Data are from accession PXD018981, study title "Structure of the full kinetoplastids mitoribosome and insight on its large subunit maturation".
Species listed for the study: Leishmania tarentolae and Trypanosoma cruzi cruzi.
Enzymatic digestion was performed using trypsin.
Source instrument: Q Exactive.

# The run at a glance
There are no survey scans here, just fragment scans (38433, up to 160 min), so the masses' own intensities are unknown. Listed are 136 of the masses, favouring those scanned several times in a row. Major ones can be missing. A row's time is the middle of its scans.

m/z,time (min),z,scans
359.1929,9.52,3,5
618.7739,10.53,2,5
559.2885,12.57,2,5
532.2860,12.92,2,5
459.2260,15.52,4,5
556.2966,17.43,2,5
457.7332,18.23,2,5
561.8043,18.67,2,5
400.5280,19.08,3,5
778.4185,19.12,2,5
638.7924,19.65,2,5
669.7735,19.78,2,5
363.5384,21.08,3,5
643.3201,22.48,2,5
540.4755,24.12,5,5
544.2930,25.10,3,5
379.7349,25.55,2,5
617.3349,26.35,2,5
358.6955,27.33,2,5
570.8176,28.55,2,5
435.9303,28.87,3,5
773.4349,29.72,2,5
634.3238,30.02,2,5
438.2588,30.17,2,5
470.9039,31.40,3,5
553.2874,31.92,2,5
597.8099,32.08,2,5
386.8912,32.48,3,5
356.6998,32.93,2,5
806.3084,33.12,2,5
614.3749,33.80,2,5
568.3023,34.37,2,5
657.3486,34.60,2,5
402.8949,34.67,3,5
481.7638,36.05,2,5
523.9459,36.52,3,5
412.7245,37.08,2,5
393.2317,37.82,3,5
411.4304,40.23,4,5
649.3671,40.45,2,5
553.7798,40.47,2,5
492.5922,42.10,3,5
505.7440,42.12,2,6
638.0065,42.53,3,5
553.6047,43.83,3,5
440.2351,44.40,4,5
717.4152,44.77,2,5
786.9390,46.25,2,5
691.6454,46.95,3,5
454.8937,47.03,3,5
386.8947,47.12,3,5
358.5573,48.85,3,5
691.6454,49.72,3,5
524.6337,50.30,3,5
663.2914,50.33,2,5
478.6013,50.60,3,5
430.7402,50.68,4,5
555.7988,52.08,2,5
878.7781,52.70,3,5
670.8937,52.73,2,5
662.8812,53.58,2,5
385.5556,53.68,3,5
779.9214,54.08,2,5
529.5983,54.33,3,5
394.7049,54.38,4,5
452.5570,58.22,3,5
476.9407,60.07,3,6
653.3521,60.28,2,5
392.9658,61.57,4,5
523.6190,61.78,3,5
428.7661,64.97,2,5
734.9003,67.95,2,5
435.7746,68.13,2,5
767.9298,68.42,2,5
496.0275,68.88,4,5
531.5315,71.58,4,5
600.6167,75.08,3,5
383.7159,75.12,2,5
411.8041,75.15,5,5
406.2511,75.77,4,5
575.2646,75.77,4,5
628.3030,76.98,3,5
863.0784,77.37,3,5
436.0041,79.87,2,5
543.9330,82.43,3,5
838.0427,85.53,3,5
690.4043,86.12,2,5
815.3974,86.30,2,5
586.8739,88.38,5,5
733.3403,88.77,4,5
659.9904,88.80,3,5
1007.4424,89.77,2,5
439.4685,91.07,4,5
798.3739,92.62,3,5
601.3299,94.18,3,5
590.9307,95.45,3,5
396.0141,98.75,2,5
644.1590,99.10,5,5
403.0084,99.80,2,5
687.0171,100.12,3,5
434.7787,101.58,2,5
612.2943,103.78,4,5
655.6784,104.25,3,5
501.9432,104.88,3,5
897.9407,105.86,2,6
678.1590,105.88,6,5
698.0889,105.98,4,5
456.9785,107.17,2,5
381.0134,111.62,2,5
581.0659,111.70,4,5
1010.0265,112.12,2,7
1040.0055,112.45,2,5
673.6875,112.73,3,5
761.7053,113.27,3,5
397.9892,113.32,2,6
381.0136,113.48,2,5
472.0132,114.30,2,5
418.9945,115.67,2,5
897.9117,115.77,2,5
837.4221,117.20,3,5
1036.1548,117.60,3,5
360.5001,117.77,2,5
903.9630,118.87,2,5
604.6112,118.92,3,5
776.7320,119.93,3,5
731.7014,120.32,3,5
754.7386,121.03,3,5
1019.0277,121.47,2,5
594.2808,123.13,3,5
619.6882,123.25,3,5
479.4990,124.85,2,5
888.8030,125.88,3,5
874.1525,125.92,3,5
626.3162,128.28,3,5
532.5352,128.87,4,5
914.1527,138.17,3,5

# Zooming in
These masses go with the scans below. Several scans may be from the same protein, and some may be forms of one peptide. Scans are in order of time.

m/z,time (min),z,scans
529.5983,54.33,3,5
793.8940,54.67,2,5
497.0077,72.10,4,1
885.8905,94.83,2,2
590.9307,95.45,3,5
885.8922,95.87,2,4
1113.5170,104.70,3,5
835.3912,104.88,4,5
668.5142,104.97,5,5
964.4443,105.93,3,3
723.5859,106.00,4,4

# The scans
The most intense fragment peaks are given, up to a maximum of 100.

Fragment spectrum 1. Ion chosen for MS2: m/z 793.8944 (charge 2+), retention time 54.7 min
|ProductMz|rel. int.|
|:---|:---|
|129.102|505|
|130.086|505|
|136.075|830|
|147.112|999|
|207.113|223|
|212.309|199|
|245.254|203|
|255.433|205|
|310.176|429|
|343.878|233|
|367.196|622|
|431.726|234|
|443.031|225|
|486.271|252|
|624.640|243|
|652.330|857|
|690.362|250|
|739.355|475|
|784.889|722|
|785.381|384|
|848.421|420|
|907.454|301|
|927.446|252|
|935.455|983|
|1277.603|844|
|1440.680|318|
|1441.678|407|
What each peak is: 147.112 (y1); 310.176 (y2); 367.196 (y3); 652.330 (y6); 739.355 (y7); 690.362 (b6); 848.421 (b8); 935.455 (b9); 1277.603 (b13); 1440.680 (b14); 129.102 (y1-H2O); 130.086 (y1-NH3); 207.113 (a2); 784.889 (parent-H2O^2); 785.381 (parent-NH3^2); 136.075 (imm(Y)); 1441.678 (b14 iso1)
Peptide call: YAGREISASPSTGYK - probable
Protein: oxoglutarate dehydrogenase (succinyl-transferring) (C3747_85g203, A0A2V2WJP5, Trypanosoma cruzi)

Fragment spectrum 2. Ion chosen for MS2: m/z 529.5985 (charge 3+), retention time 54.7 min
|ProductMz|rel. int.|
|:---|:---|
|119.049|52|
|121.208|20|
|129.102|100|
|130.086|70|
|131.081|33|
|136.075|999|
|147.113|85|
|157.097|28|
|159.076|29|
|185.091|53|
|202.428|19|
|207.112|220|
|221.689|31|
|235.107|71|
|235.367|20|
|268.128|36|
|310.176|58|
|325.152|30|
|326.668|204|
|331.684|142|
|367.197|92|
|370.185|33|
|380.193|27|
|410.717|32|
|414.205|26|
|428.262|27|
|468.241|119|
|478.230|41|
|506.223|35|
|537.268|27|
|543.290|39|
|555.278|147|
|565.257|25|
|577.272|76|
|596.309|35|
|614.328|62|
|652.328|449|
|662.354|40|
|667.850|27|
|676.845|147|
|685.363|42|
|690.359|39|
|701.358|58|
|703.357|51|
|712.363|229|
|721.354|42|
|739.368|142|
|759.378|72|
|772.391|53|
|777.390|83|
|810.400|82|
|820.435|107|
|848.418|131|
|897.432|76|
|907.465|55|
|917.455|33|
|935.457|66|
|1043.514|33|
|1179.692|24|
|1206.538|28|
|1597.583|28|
Same neutral mass as scan 1, at another charge and at about the same time. The peaks in common include scan 1's b6, b8, b9, y1, y2, y3, y6 and y7.
What each peak is: 147.113 (y1); 310.176 (y2); 367.197 (y3); 468.241 (y4); 555.278 (y5); 652.328 (y6); 326.668 (y6^2); 739.368 (y7); 370.185 (y7^2); 810.400 (y8); 897.432 (y9); 676.845 (y13^2); 712.363 (y14^2); 235.107 (b2); 577.272 (b5); 690.359 (b6); 777.390 (b7); 848.418 (b8); 935.457 (b9); 129.102 (y1-H2O); 130.086 (y1-NH3); 537.268 (y5-H2O); 721.354 (y7-H2O); 703.357 (y14-H2O^2); 759.378 (b7-H2O); 380.193 (b7-H2O^2); 917.455 (b9-H2O); 207.112 (a2); 820.435 (a8); 907.465 (a9); 131.081 (int. SA-CO); 157.097 (int. SP-CO); 159.076 (int. SA); 185.091 (int. SP); 506.223 (int. PSTGY); 136.075 (imm(Y))
Peptide call: YAGREISASPSTGYK - confident
Protein: oxoglutarate dehydrogenase (succinyl-transferring) (C3747_85g203, A0A2V2WJP5, Trypanosoma cruzi)

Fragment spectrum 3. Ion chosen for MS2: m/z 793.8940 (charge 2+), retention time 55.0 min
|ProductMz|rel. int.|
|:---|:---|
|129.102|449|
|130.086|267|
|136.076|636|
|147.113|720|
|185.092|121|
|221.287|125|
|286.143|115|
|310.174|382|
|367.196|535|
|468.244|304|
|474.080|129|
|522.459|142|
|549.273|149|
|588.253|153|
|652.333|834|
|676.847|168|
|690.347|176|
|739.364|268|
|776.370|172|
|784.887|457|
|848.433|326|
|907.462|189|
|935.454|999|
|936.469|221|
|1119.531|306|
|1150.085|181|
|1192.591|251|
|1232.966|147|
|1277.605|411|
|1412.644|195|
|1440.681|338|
The same neutral mass as scan 2, in a different charge state and at about the same time. Recurring here: scan 2's b9, y1, y2, y3, y4, y6, y7 and y13^2.
What each peak is: 147.113 (y1); 310.174 (y2); 367.196 (y3); 468.244 (y4); 652.333 (y6); 739.364 (y7); 676.847 (y13^2); 690.347 (b6); 848.433 (b8); 935.454 (b9); 1119.531 (b11); 1277.605 (b13); 1440.681 (b14); 129.102 (y1-H2O); 130.086 (y1-NH3); 907.462 (a9); 784.887 (parent-H2O^2); 185.092 (int. SP); 136.076 (imm(Y))
Peptide call: YAGREISASPSTGYK - confident
Protein: oxoglutarate dehydrogenase (succinyl-transferring) (C3747_85g203, A0A2V2WJP5, Trypanosoma cruzi)

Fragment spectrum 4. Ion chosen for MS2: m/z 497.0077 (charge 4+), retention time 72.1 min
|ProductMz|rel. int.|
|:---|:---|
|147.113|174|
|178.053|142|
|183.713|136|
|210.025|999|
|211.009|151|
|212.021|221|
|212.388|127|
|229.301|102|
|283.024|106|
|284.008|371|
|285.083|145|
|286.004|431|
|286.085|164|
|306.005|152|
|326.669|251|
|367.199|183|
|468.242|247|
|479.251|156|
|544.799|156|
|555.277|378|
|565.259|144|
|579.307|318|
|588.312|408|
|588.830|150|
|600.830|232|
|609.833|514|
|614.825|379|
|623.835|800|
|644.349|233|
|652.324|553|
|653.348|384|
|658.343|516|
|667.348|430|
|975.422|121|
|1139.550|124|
Relative to scan 1, the neutral mass is about 398.23 Da heavier. The peaks in common include scan 1's y1, y3 and y6.
What each peak is: 147.113 (y1); 367.199 (y3); 468.242 (y4); 555.277 (y5); 652.324 (y6); 326.669 (y6^2); 1139.550 (y11); 544.799 (b9^2); 588.312 (b10^2); 623.835 (b11^2); 667.348 (b12^2); 479.251 (b8-H2O^2); 579.307 (b10-H2O^2); 614.825 (b11-H2O^2); 658.343 (b12-H2O^2)
Peptide call: ELRYAGREISASPSTGYK - confident
Protein: oxoglutarate dehydrogenase (succinyl-transferring) (C3747_85g203, A0A2V2WJP5, Trypanosoma cruzi)

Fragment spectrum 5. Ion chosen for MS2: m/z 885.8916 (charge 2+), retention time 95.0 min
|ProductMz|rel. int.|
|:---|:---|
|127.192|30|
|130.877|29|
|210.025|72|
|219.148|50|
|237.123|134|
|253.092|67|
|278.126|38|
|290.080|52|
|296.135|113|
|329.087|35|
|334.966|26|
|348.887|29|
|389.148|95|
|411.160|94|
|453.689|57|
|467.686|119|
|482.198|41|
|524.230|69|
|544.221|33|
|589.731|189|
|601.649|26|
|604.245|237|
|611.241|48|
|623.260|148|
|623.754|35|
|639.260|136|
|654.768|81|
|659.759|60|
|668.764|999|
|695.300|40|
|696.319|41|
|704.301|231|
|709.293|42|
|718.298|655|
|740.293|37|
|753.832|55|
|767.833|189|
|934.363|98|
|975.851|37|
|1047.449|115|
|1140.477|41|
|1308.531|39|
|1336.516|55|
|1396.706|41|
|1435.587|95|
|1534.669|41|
What each peak is: 237.123 (y2); 296.135 (b3); 411.160 (b4); 482.198 (b5); 611.241 (b6); 934.363 (b9); 467.686 (b9^2); 1047.449 (b10); 524.230 (b10^2); 604.245 (b11^2); 1336.516 (b12); 668.764 (b12^2); 1435.587 (b13); 718.298 (b13^2); 1534.669 (b14); 767.833 (b14^2); 278.126 (b3-H2O); 659.759 (b12-H2O^2); 709.293 (b13-H2O^2); 1308.531 (a12); 253.092 (int. HD); 290.080 (int. C[Carbamidomethyl]E); 389.148 (int. C[Carbamidomethyl]EV)
Peptide call: SAHDAEEGHIC[Carbamidomethyl]EVVFA - confident
Protein: oxoglutarate dehydrogenase (succinyl-transferring) (C3747_85g203, A0A2V2WJP5, Trypanosoma cruzi)

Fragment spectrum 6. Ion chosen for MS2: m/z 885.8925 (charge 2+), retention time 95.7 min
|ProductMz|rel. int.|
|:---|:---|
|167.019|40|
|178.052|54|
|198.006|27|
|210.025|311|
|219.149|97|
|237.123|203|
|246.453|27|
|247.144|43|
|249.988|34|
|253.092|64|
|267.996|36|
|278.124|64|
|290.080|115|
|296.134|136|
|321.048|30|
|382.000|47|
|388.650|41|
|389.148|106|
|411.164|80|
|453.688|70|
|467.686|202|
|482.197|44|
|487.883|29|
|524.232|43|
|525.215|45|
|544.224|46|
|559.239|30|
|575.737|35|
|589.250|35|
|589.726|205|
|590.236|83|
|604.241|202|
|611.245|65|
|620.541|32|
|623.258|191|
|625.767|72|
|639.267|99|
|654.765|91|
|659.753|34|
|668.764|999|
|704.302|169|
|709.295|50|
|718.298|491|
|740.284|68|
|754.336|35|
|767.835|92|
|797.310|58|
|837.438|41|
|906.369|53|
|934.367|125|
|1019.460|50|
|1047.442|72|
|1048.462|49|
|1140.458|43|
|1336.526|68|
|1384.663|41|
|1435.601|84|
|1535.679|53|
Same precursor as scan 5. The peaks in common include scan 5's b10^2, b11^2, b12, b12^2, b13, b13^2, b14^2 and y2.
What each peak is: 237.123 (y2); 296.134 (b3); 411.164 (b4); 482.197 (b5); 611.245 (b6); 740.284 (b7); 797.310 (b8); 934.367 (b9); 467.686 (b9^2); 1047.442 (b10); 524.232 (b10^2); 604.241 (b11^2); 1336.526 (b12); 668.764 (b12^2); 1435.601 (b13); 718.298 (b13^2); 767.835 (b14^2); 278.124 (b3-H2O); 659.753 (b12-H2O^2); 709.295 (b13-H2O^2); 906.369 (a9); 1019.460 (a10); 219.149 (int. VF-CO); 247.144 (int. VF); 253.092 (int. HD); 290.080 (int. C[Carbamidomethyl]E); 389.148 (int. C[Carbamidomethyl]EV)
Peptide call: SAHDAEEGHIC[Carbamidomethyl]EVVFA - confident
Protein: oxoglutarate dehydrogenase (succinyl-transferring) (C3747_85g203, A0A2V2WJP5, Trypanosoma cruzi)

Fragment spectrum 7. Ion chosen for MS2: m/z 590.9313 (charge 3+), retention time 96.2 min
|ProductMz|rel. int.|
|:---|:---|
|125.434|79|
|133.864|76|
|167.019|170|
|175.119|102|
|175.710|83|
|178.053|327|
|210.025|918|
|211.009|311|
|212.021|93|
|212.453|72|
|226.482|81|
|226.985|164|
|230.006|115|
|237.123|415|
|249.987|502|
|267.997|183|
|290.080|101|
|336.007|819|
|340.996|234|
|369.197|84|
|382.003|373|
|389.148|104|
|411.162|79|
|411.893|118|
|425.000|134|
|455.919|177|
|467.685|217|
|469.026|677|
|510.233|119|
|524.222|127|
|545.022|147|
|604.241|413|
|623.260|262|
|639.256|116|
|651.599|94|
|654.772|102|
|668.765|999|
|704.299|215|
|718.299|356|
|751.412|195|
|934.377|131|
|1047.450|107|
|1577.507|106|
Same neutral mass as scan 6, at another charge and at about the same time. Shared peaks include that scan's b9, b9^2, b10, b10^2, b11^2, b12^2, b13^2 and y2.
What each peak is: 237.123 (y2); 411.162 (b4); 934.377 (b9); 467.685 (b9^2); 1047.450 (b10); 524.222 (b10^2); 604.241 (b11^2); 668.765 (b12^2); 718.299 (b13^2); 389.148 (int. C[Carbamidomethyl]EV)
Peptide call: SAHDAEEGHIC[Carbamidomethyl]EVVFA - probable
Protein: oxoglutarate dehydrogenase (succinyl-transferring) (C3747_85g203, A0A2V2WJP5, Trypanosoma cruzi)

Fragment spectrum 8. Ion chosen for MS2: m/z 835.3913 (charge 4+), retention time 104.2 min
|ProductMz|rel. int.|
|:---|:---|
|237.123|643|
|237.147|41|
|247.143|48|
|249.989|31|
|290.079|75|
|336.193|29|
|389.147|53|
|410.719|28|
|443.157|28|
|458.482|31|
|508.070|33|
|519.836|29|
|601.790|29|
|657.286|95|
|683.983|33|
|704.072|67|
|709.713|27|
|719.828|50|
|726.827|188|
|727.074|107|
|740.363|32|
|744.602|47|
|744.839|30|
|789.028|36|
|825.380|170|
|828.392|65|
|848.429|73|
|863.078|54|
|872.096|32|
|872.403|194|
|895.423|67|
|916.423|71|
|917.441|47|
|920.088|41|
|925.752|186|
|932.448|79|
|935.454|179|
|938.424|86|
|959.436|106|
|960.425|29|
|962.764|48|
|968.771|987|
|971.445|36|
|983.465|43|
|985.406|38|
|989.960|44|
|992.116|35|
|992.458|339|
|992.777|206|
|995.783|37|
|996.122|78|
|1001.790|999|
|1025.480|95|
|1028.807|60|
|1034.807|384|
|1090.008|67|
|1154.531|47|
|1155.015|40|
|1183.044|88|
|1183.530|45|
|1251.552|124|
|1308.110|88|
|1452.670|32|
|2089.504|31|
Compared with scan 7, the neutral mass is about 1567.76 Da heavier. Recurring here: that scan's y2. Shifted by that mass, divided by the ion's charge: that scan's b9^2 to 1251.552 (b24^2 here), b10^2 to 1308.110 (b25^2 here), b12^2 to 1452.670 (b27^2 here).
What each peak is: 237.123 (y2); 336.193 (y3); 848.429 (b8); 935.454 (b9); 828.392 (b16^2); 932.448 (b18^2); 989.960 (b19^2); 1025.480 (b20^2); 683.983 (b20^3); 1090.008 (b21^2); 1154.531 (b22^2); 1183.044 (b23^2); 789.028 (b23^3); 1251.552 (b24^2); 1308.110 (b25^2); 872.403 (b25^3); 925.752 (b26^3); 1452.670 (b27^2); 968.771 (b27^3); 1001.790 (b28^3); 1034.807 (b29^3); 917.441 (b9-H2O); 601.790 (b12-H2O^2); 247.143 (int. VF); 290.079 (int. C[Carbamidomethyl]E); 389.147 (int. C[Carbamidomethyl]EV)
Peptide call: YAGREISASPSTGYKSAHDAEEGHIC[Carbamidomethyl]EVVFA - confident
Protein: oxoglutarate dehydrogenase (succinyl-transferring) (C3747_85g203, A0A2V2WJP5, Trypanosoma cruzi)

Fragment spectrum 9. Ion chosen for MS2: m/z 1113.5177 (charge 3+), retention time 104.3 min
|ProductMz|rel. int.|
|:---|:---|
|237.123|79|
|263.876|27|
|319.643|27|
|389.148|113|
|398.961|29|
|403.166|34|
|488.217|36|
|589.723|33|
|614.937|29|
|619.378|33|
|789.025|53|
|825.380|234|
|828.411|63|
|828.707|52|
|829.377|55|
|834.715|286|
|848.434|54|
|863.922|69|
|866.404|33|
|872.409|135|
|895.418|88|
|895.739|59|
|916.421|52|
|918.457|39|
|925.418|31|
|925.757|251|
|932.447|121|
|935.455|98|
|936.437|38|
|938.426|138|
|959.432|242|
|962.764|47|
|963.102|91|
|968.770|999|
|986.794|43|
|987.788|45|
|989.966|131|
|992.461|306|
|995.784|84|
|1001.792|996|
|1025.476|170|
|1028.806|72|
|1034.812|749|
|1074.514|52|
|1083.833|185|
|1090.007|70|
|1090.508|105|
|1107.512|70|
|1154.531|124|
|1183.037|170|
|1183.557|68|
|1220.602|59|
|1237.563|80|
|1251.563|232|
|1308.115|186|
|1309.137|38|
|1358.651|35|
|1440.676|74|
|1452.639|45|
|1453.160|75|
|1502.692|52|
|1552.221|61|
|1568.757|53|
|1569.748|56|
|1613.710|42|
Same neutral mass as scan 8, in a different charge state and at about the same time. The peaks in common include scan 8's b20^2, b21^2, b22^2, b23^2, b24^2, b25^2, b27^2 and y2.
What each peak is: 237.123 (y2); 848.434 (b8); 935.455 (b9); 1220.602 (b12); 1440.676 (b14); 1568.757 (b15); 828.411 (b16^2); 863.922 (b17^2); 932.447 (b18^2); 989.966 (b19^2); 1025.476 (b20^2); 1090.007 (b21^2); 1154.531 (b22^2); 1183.037 (b23^2); 1251.563 (b24^2); 1308.115 (b25^2); 1452.639 (b27^2); 1237.563 (y23-NH3^2); 1107.512 (parent-H2O^3); 389.148 (int. C[Carbamidomethyl]EV); 403.166 (int. IC[Carbamidomethyl]E); 488.217 (int. C[Carbamidomethyl]EVV); 1090.508 (b21^2 iso1); 1569.748 (b15 iso1)
Peptide call: YAGREISASPSTGYKSAHDAEEGHIC[Carbamidomethyl]EVVFA - confident
Protein: oxoglutarate dehydrogenase (succinyl-transferring) (C3747_85g203, A0A2V2WJP5, Trypanosoma cruzi)

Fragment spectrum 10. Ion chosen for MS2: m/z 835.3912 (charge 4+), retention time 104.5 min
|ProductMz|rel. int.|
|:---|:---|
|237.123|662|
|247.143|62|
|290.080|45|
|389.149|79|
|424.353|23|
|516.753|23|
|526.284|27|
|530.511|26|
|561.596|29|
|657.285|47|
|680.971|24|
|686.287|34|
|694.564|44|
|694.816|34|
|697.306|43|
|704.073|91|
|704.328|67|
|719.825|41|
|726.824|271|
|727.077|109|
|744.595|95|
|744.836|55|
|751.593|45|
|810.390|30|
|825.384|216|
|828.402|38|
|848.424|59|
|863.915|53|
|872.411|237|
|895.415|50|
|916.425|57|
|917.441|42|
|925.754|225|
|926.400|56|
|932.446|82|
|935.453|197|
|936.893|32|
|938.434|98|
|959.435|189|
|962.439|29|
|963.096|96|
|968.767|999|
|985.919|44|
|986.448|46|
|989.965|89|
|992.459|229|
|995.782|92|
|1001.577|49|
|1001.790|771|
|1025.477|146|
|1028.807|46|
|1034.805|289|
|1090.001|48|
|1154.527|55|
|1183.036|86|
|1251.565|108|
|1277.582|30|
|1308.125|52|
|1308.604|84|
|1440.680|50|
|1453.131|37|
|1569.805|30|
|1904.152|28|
The same precursor as scan 8 and at about the same time. Recurring here: scan 8's b24^2, b25^2, b25^3, b26^3, b27^3, b28^3, b29^3 and y2.
What each peak is: 237.123 (y2); 848.424 (b8); 935.453 (b9); 516.753 (b10^2); 1440.680 (b14); 828.402 (b16^2); 863.915 (b17^2); 932.446 (b18^2); 989.965 (b19^2); 1025.477 (b20^2); 1090.001 (b21^2); 1154.527 (b22^2); 1183.036 (b23^2); 1251.565 (b24^2); 1308.125 (b25^2); 872.411 (b25^3); 925.754 (b26^3); 968.767 (b27^3); 1001.790 (b28^3); 1034.805 (b29^3); 917.441 (b9-H2O); 247.143 (int. VF); 290.080 (int. C[Carbamidomethyl]E); 389.149 (int. C[Carbamidomethyl]EV)
Peptide call: YAGREISASPSTGYKSAHDAEEGHIC[Carbamidomethyl]EVVFA - confident
Protein: oxoglutarate dehydrogenase (succinyl-transferring) (C3747_85g203, A0A2V2WJP5, Trypanosoma cruzi)

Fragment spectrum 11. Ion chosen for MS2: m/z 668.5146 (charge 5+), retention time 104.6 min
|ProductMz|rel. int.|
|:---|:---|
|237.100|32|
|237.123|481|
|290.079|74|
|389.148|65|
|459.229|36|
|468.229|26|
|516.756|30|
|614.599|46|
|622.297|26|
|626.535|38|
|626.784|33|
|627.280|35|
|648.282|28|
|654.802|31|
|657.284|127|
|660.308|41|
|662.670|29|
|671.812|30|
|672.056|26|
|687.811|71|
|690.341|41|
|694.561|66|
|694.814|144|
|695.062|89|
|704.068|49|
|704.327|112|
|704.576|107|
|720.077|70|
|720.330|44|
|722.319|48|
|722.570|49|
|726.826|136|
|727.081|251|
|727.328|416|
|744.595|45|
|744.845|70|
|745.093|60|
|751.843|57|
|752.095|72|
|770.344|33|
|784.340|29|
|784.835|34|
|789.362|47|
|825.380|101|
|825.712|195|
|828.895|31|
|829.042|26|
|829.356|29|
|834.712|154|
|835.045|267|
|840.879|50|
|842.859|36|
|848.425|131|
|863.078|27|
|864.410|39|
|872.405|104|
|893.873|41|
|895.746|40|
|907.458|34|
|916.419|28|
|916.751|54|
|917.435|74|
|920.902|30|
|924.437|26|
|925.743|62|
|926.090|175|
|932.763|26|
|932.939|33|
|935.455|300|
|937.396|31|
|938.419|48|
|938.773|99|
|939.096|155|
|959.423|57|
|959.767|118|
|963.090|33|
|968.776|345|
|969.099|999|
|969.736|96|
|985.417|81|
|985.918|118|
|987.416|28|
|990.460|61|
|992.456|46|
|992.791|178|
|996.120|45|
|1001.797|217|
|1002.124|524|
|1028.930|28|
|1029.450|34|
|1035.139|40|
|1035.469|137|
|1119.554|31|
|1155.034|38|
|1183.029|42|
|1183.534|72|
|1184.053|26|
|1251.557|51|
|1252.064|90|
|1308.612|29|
The same neutral mass as scan 8, at another charge and at about the same time. The peaks in common include that scan's b9, b23^2, b24^2, b25^3, b26^3, b27^3, b28^3 and y2.
What each peak is: 237.123 (y2); 1035.469 (y29^3); 848.425 (b8); 935.455 (b9); 468.229 (b9^2); 516.756 (b10^2); 1119.554 (b11); 660.308 (b19^3); 1183.029 (b23^2); 1251.557 (b24^2); 834.712 (b24^3); 872.405 (b25^3); 925.743 (b26^3); 968.776 (b27^3); 1001.797 (b28^3); 671.812 (y12-H2O^2); 917.435 (b9-H2O); 459.229 (b9-H2O^2); 907.458 (a9); 389.148 (int. C[Carbamidomethyl]EV); 835.045 (b24^3 iso1); 1002.124 (b28^3 iso1); 1183.534 (b23^2 iso1); 1252.064 (b24^2 iso1)
Peptide call: YAGREISASPSTGYKSAHDAEEGHIC[Carbamidomethyl]EVVFA - probable
Protein: oxoglutarate dehydrogenase (succinyl-transferring) (C3747_85g203, A0A2V2WJP5, Trypanosoma cruzi)

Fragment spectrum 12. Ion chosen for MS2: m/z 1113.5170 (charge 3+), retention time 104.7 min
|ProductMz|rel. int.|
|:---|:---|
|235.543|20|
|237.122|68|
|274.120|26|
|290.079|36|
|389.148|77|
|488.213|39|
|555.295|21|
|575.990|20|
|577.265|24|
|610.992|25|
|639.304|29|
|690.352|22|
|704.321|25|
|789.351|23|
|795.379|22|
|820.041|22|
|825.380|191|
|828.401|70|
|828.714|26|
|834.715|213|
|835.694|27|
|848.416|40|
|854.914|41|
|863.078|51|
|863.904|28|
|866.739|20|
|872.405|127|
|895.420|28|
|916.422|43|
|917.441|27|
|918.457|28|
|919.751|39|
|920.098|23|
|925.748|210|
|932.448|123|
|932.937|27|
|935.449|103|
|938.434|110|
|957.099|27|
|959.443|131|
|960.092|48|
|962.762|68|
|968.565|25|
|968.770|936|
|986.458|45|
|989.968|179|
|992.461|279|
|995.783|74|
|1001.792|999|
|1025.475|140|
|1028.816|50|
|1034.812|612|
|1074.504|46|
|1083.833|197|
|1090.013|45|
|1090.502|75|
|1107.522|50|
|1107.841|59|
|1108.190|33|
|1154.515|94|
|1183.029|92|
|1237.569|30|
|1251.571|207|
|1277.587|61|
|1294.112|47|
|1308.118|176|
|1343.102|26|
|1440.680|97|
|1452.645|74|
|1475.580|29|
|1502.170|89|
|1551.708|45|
The same precursor as scan 9 and at about the same time. Shared peaks include that scan's b20^2, b21^2, b22^2, b23^2, b24^2, b25^2, b27^2 and y2.
What each peak is: 237.122 (y2); 577.265 (b5); 690.352 (b6); 848.416 (b8); 935.449 (b9); 1277.587 (b13); 639.304 (b13^2); 1440.680 (b14); 828.401 (b16^2); 863.904 (b17^2); 932.448 (b18^2); 989.968 (b19^2); 1025.475 (b20^2); 1090.013 (b21^2); 1154.515 (b22^2); 1183.029 (b23^2); 1251.571 (b24^2); 1308.118 (b25^2); 1452.645 (b27^2); 1502.170 (b28^2); 1551.708 (b29^2); 1237.569 (y23-NH3^2); 274.120 (b3-H2O); 917.441 (b9-H2O); 854.914 (b17-H2O^2); 1107.522 (parent-H2O^3); 1107.841 (parent-NH3^3); 389.148 (int. C[Carbamidomethyl]EV); 488.213 (int. C[Carbamidomethyl]EVV)
Peptide call: YAGREISASPSTGYKSAHDAEEGHIC[Carbamidomethyl]EVVFA - confident
Protein: oxoglutarate dehydrogenase (succinyl-transferring) (C3747_85g203, A0A2V2WJP5, Trypanosoma cruzi)

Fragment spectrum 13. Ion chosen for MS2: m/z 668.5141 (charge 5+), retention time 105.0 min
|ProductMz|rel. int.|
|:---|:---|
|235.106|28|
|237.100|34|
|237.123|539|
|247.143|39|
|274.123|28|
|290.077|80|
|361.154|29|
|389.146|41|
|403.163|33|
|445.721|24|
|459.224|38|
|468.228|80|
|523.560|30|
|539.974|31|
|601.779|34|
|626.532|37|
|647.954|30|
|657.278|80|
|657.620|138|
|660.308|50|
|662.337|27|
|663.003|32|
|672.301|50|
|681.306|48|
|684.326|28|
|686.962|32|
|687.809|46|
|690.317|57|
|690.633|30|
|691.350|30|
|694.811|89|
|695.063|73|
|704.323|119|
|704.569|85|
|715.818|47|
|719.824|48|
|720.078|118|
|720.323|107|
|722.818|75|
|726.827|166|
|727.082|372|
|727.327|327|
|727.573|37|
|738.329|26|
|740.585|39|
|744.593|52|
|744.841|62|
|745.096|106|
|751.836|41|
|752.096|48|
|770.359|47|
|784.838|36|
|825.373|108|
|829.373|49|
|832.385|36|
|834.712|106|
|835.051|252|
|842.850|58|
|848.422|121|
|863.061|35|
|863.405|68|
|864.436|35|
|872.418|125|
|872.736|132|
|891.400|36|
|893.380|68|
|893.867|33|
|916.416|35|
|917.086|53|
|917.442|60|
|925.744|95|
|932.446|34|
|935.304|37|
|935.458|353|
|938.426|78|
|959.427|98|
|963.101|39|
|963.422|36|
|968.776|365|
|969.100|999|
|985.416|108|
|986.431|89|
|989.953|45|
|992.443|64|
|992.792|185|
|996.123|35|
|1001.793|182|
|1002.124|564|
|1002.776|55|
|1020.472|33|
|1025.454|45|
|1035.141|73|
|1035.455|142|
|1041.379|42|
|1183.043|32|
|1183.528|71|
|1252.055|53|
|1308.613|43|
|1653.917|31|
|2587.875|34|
The same neutral mass as scan 10, at another charge and at about the same time. Shared peaks include that scan's b18^2, b19^2, b23^2, b25^3, b26^3, b27^3, b28^3 and y2.
What each peak is: 237.123 (y2); 738.329 (y13^2); 235.106 (b2); 848.422 (b8); 935.458 (b9); 468.228 (b9^2); 932.446 (b18^2); 989.953 (b19^2); 660.308 (b19^3); 1183.043 (b23^2); 834.712 (b24^3); 872.418 (b25^3); 925.744 (b26^3); 968.776 (b27^3); 1001.793 (b28^3); 274.123 (b3-H2O); 917.442 (b9-H2O); 459.224 (b9-H2O^2); 389.146 (int. C[Carbamidomethyl]EV); 403.163 (int. IC[Carbamidomethyl]E); 835.051 (b24^3 iso1); 1002.124 (b28^3 iso1)
Peptide call: YAGREISASPSTGYKSAHDAEEGHIC[Carbamidomethyl]EVVFA - probable
Protein: oxoglutarate dehydrogenase (succinyl-transferring) (C3747_85g203, A0A2V2WJP5, Trypanosoma cruzi)

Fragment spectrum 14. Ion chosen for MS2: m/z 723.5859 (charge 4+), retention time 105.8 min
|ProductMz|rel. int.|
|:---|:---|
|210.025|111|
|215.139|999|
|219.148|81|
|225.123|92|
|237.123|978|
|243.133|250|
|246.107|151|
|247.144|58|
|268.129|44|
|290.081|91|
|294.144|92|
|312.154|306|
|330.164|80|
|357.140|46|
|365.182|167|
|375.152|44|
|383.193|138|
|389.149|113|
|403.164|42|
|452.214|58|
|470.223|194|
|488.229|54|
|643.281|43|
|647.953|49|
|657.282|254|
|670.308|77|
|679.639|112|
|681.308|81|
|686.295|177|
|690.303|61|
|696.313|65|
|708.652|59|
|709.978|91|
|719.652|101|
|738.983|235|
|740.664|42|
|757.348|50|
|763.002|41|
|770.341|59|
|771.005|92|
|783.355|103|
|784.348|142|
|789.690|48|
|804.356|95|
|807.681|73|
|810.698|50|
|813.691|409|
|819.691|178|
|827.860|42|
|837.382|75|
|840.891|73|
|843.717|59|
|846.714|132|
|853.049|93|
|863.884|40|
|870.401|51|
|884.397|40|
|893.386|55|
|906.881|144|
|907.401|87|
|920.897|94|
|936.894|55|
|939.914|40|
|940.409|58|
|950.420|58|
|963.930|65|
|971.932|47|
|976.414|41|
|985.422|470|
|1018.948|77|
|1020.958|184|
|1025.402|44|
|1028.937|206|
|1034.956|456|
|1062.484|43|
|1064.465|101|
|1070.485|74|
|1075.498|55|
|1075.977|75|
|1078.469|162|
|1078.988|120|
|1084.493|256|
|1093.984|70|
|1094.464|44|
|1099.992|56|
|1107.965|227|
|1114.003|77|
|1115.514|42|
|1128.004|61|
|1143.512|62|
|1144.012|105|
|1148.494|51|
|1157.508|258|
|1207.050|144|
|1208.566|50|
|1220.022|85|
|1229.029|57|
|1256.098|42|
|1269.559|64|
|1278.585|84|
Compared with scan 12, this peptide measures about 447.21 Da lighter. The peaks in common include scan 12's y2. Moved by the same mass, divided by the ion's charge: scan 12's b6 to 243.133 (b2 here), b9 to 488.229 (b5 here), b25^2 to 1084.493 (b21^2 here), b27^2 to 1229.029 (b23^2 here), b28^2 to 1278.585 (b24^2 here).
What each peak is: 237.123 (y2); 740.664 (y20^3); 243.133 (b2); 330.164 (b3); 488.229 (b5); 1208.566 (b12); 1084.493 (b21^2); 1229.029 (b23^2); 819.691 (b23^3); 1278.585 (b24^2); 225.123 (b2-H2O); 312.154 (b3-H2O); 383.193 (b4-H2O); 470.223 (b5-H2O); 757.348 (b15-H2O^2); 950.420 (b19-H2O^2); 1018.948 (b20-H2O^2); 1075.498 (b21-H2O^2); 1075.977 (b21-NH3^2); 1220.022 (b23-H2O^2); 1269.559 (b24-H2O^2); 215.139 (a2); 246.107 (int. SAS); 389.149 (int. C[Carbamidomethyl]EV); 403.164 (int. IC[Carbamidomethyl]E)
Peptide call: EISASPSTGYKSAHDAEEGHIC[Carbamidomethyl]EVVFA - probable
Protein: oxoglutarate dehydrogenase (succinyl-transferring) (C3747_85g203, A0A2V2WJP5, Trypanosoma cruzi)

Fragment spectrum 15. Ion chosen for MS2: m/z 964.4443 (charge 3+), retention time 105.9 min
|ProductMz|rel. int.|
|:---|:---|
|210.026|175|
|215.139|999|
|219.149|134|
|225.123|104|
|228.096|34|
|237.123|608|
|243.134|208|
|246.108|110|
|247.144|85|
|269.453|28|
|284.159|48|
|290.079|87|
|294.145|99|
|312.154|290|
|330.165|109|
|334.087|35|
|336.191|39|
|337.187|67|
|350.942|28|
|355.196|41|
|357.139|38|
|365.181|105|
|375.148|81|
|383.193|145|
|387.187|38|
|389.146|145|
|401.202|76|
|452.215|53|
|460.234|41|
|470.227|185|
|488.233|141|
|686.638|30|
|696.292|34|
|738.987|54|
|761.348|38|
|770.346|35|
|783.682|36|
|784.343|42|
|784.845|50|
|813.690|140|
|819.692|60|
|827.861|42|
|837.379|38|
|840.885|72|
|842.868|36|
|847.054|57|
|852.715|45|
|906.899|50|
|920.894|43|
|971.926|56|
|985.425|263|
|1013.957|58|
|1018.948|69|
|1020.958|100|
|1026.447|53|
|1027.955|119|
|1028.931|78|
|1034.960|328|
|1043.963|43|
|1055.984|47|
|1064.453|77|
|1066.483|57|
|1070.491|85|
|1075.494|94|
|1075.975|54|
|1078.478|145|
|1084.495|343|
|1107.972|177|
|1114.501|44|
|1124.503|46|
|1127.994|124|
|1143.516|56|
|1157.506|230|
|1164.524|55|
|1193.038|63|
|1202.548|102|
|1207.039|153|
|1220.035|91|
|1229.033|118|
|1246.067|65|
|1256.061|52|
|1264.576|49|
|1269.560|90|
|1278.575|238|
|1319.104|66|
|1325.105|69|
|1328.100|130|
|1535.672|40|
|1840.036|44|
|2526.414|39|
Same neutral mass as scan 14, at another charge and at about the same time. Recurring here: scan 14's b2, b3, b5, b21^2, b23^2, b24^2 and y2.
What each peak is: 237.123 (y2); 336.191 (y3); 1202.548 (y22^2); 1246.067 (y23^2); 1325.105 (y25^2); 243.134 (b2); 330.165 (b3); 401.202 (b4); 488.233 (b5); 1027.955 (b20^2); 1084.495 (b21^2); 1164.524 (b22^2); 1229.033 (b23^2); 1278.575 (b24^2); 1328.100 (b25^2); 225.123 (b2-H2O); 312.154 (b3-H2O); 383.193 (b4-H2O); 470.227 (b5-H2O); 1018.948 (b20-H2O^2); 1075.494 (b21-H2O^2); 1075.975 (b21-NH3^2); 1220.035 (b23-H2O^2); 1269.560 (b24-H2O^2); 1319.104 (b25-H2O^2); 215.139 (a2); 219.149 (int. VF-CO); 228.096 (int. SAS-H2O); 246.108 (int. SAS); 247.144 (int. VF); 290.079 (int. C[Carbamidomethyl]E); 389.146 (int. C[Carbamidomethyl]EV)
Peptide call: EISASPSTGYKSAHDAEEGHIC[Carbamidomethyl]EVVFA - probable
Protein: oxoglutarate dehydrogenase (succinyl-transferring) (C3747_85g203, A0A2V2WJP5, Trypanosoma cruzi)

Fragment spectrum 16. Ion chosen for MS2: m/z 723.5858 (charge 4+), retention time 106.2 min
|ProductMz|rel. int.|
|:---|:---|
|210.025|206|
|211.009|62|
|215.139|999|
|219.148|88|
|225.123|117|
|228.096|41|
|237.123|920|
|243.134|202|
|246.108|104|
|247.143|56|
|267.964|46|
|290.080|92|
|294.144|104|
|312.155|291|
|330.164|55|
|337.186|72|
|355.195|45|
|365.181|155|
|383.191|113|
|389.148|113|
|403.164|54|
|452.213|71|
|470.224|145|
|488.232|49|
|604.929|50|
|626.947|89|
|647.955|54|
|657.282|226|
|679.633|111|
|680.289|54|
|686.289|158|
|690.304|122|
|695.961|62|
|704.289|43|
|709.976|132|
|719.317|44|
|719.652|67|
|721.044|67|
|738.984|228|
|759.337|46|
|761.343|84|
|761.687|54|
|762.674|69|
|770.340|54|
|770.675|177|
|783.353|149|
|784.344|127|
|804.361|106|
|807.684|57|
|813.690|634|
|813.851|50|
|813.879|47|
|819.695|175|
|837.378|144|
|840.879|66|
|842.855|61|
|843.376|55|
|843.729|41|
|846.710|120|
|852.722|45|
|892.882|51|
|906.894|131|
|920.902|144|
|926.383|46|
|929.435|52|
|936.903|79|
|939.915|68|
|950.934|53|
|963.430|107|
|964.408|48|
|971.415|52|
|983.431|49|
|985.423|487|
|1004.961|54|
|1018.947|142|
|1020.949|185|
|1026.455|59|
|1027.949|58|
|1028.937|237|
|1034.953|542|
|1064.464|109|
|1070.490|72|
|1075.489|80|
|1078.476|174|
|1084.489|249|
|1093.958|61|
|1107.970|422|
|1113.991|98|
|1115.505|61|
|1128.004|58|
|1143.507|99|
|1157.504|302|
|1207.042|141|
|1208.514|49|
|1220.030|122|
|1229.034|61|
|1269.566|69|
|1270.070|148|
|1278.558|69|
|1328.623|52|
Same precursor as scan 14 and at about the same time. Recurring here: scan 14's b2, b3, b5, b21^2, b23^2, b23^3, b24^2 and y2.
What each peak is: 237.123 (y2); 243.134 (b2); 330.164 (b3); 488.232 (b5); 1027.949 (b20^2); 1084.489 (b21^2); 1229.034 (b23^2); 819.695 (b23^3); 1278.558 (b24^2); 852.722 (b24^3); 225.123 (b2-H2O); 312.155 (b3-H2O); 383.191 (b4-H2O); 470.224 (b5-H2O); 1018.947 (b20-H2O^2); 1075.489 (b21-H2O^2); 1220.030 (b23-H2O^2); 1269.566 (b24-H2O^2); 1270.070 (b24-NH3^2); 215.139 (a2); 719.317 (parent-NH3^4); 228.096 (int. SAS-H2O); 246.108 (int. SAS); 389.148 (int. C[Carbamidomethyl]EV); 403.164 (int. IC[Carbamidomethyl]E)
Peptide call: EISASPSTGYKSAHDAEEGHIC[Carbamidomethyl]EVVFA - probable
Protein: oxoglutarate dehydrogenase (succinyl-transferring) (C3747_85g203, A0A2V2WJP5, Trypanosoma cruzi)

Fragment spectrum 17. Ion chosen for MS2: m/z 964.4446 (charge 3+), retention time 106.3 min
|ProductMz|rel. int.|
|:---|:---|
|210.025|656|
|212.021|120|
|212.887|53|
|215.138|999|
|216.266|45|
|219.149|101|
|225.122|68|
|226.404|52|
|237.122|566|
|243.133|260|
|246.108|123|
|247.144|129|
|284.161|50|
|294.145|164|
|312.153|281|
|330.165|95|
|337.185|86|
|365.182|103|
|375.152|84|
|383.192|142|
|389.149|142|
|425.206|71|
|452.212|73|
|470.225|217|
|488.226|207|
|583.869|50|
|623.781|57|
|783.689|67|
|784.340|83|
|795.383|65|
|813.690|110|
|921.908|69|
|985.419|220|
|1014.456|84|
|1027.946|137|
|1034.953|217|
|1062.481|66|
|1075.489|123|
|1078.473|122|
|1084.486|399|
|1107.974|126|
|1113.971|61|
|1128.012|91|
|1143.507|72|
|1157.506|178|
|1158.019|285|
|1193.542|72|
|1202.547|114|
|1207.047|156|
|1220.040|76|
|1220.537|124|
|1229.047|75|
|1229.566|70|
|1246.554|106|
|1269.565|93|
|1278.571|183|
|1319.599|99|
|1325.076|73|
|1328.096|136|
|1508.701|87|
Same precursor as scan 15 and at about the same time. Shared peaks include that scan's b20^2, b21^2, b23^2, b24^2, b25^2, y2, y22^2 and y25^2.
What each peak is: 237.122 (y2); 1202.547 (y22^2); 1325.076 (y25^2); 243.133 (b2); 330.165 (b3); 488.226 (b5); 1027.946 (b20^2); 1084.486 (b21^2); 1229.047 (b23^2); 1278.571 (b24^2); 1328.096 (b25^2); 1193.542 (y22-H2O^2); 225.122 (b2-H2O); 312.153 (b3-H2O); 383.192 (b4-H2O); 470.225 (b5-H2O); 921.908 (b18-H2O^2); 1075.489 (b21-H2O^2); 1220.040 (b23-H2O^2); 1220.537 (b23-NH3^2); 1269.565 (b24-H2O^2); 1319.599 (b25-NH3^2); 215.138 (a2); 219.149 (int. VF-CO); 246.108 (int. SAS); 247.144 (int. VF); 389.149 (int. C[Carbamidomethyl]EV)
Peptide call: EISASPSTGYKSAHDAEEGHIC[Carbamidomethyl]EVVFA - probable
Protein: oxoglutarate dehydrogenase (succinyl-transferring) (C3747_85g203, A0A2V2WJP5, Trypanosoma cruzi)

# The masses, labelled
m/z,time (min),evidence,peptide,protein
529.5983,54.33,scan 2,YAGREISASPSTGYK,oxoglutarate dehydrogenase (succinyl-transferring) (A0A2V2WJP5)
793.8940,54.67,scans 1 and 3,YAGREISASPSTGYK,oxoglutarate dehydrogenase (succinyl-transferring) (A0A2V2WJP5)
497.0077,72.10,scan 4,ELRYAGREISASPSTGYK,oxoglutarate dehydrogenase (succinyl-transferring) (A0A2V2WJP5)
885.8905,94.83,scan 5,SAHDAEEGHIC[Carbamidomethyl]EVVFA,oxoglutarate dehydrogenase (succinyl-transferring) (A0A2V2WJP5)
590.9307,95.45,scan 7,SAHDAEEGHIC[Carbamidomethyl]EVVFA,oxoglutarate dehydrogenase (succinyl-transferring) (A0A2V2WJP5)
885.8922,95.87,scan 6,SAHDAEEGHIC[Carbamidomethyl]EVVFA,oxoglutarate dehydrogenase (succinyl-transferring) (A0A2V2WJP5)
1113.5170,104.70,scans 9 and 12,YAGREISASPSTGYKSAHDAEEGHIC[Carbamidomethyl]EVVFA,oxoglutarate dehydrogenase (succinyl-transferring) (A0A2V2WJP5)
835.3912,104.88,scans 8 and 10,YAGREISASPSTGYKSAHDAEEGHIC[Carbamidomethyl]EVVFA,oxoglutarate dehydrogenase (succinyl-transferring) (A0A2V2WJP5)
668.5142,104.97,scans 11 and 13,YAGREISASPSTGYKSAHDAEEGHIC[Carbamidomethyl]EVVFA,oxoglutarate dehydrogenase (succinyl-transferring) (A0A2V2WJP5)
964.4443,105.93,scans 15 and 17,EISASPSTGYKSAHDAEEGHIC[Carbamidomethyl]EVVFA,oxoglutarate dehydrogenase (succinyl-transferring) (A0A2V2WJP5)
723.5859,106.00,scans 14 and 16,EISASPSTGYKSAHDAEEGHIC[Carbamidomethyl]EVVFA,oxoglutarate dehydrogenase (succinyl-transferring) (A0A2V2WJP5)

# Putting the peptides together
- Scans 1, 2, 3, 4, 5, 6, 7, 8, 9, 10, 11, 12, 13, 14, 15, 16 and 17: 5 peptides of oxoglutarate dehydrogenase (succinyl-transferring) (C3747_85g203, A0A2V2WJP5, Trypanosoma cruzi). These scans cover residues 973-1006 of its 1006 residues.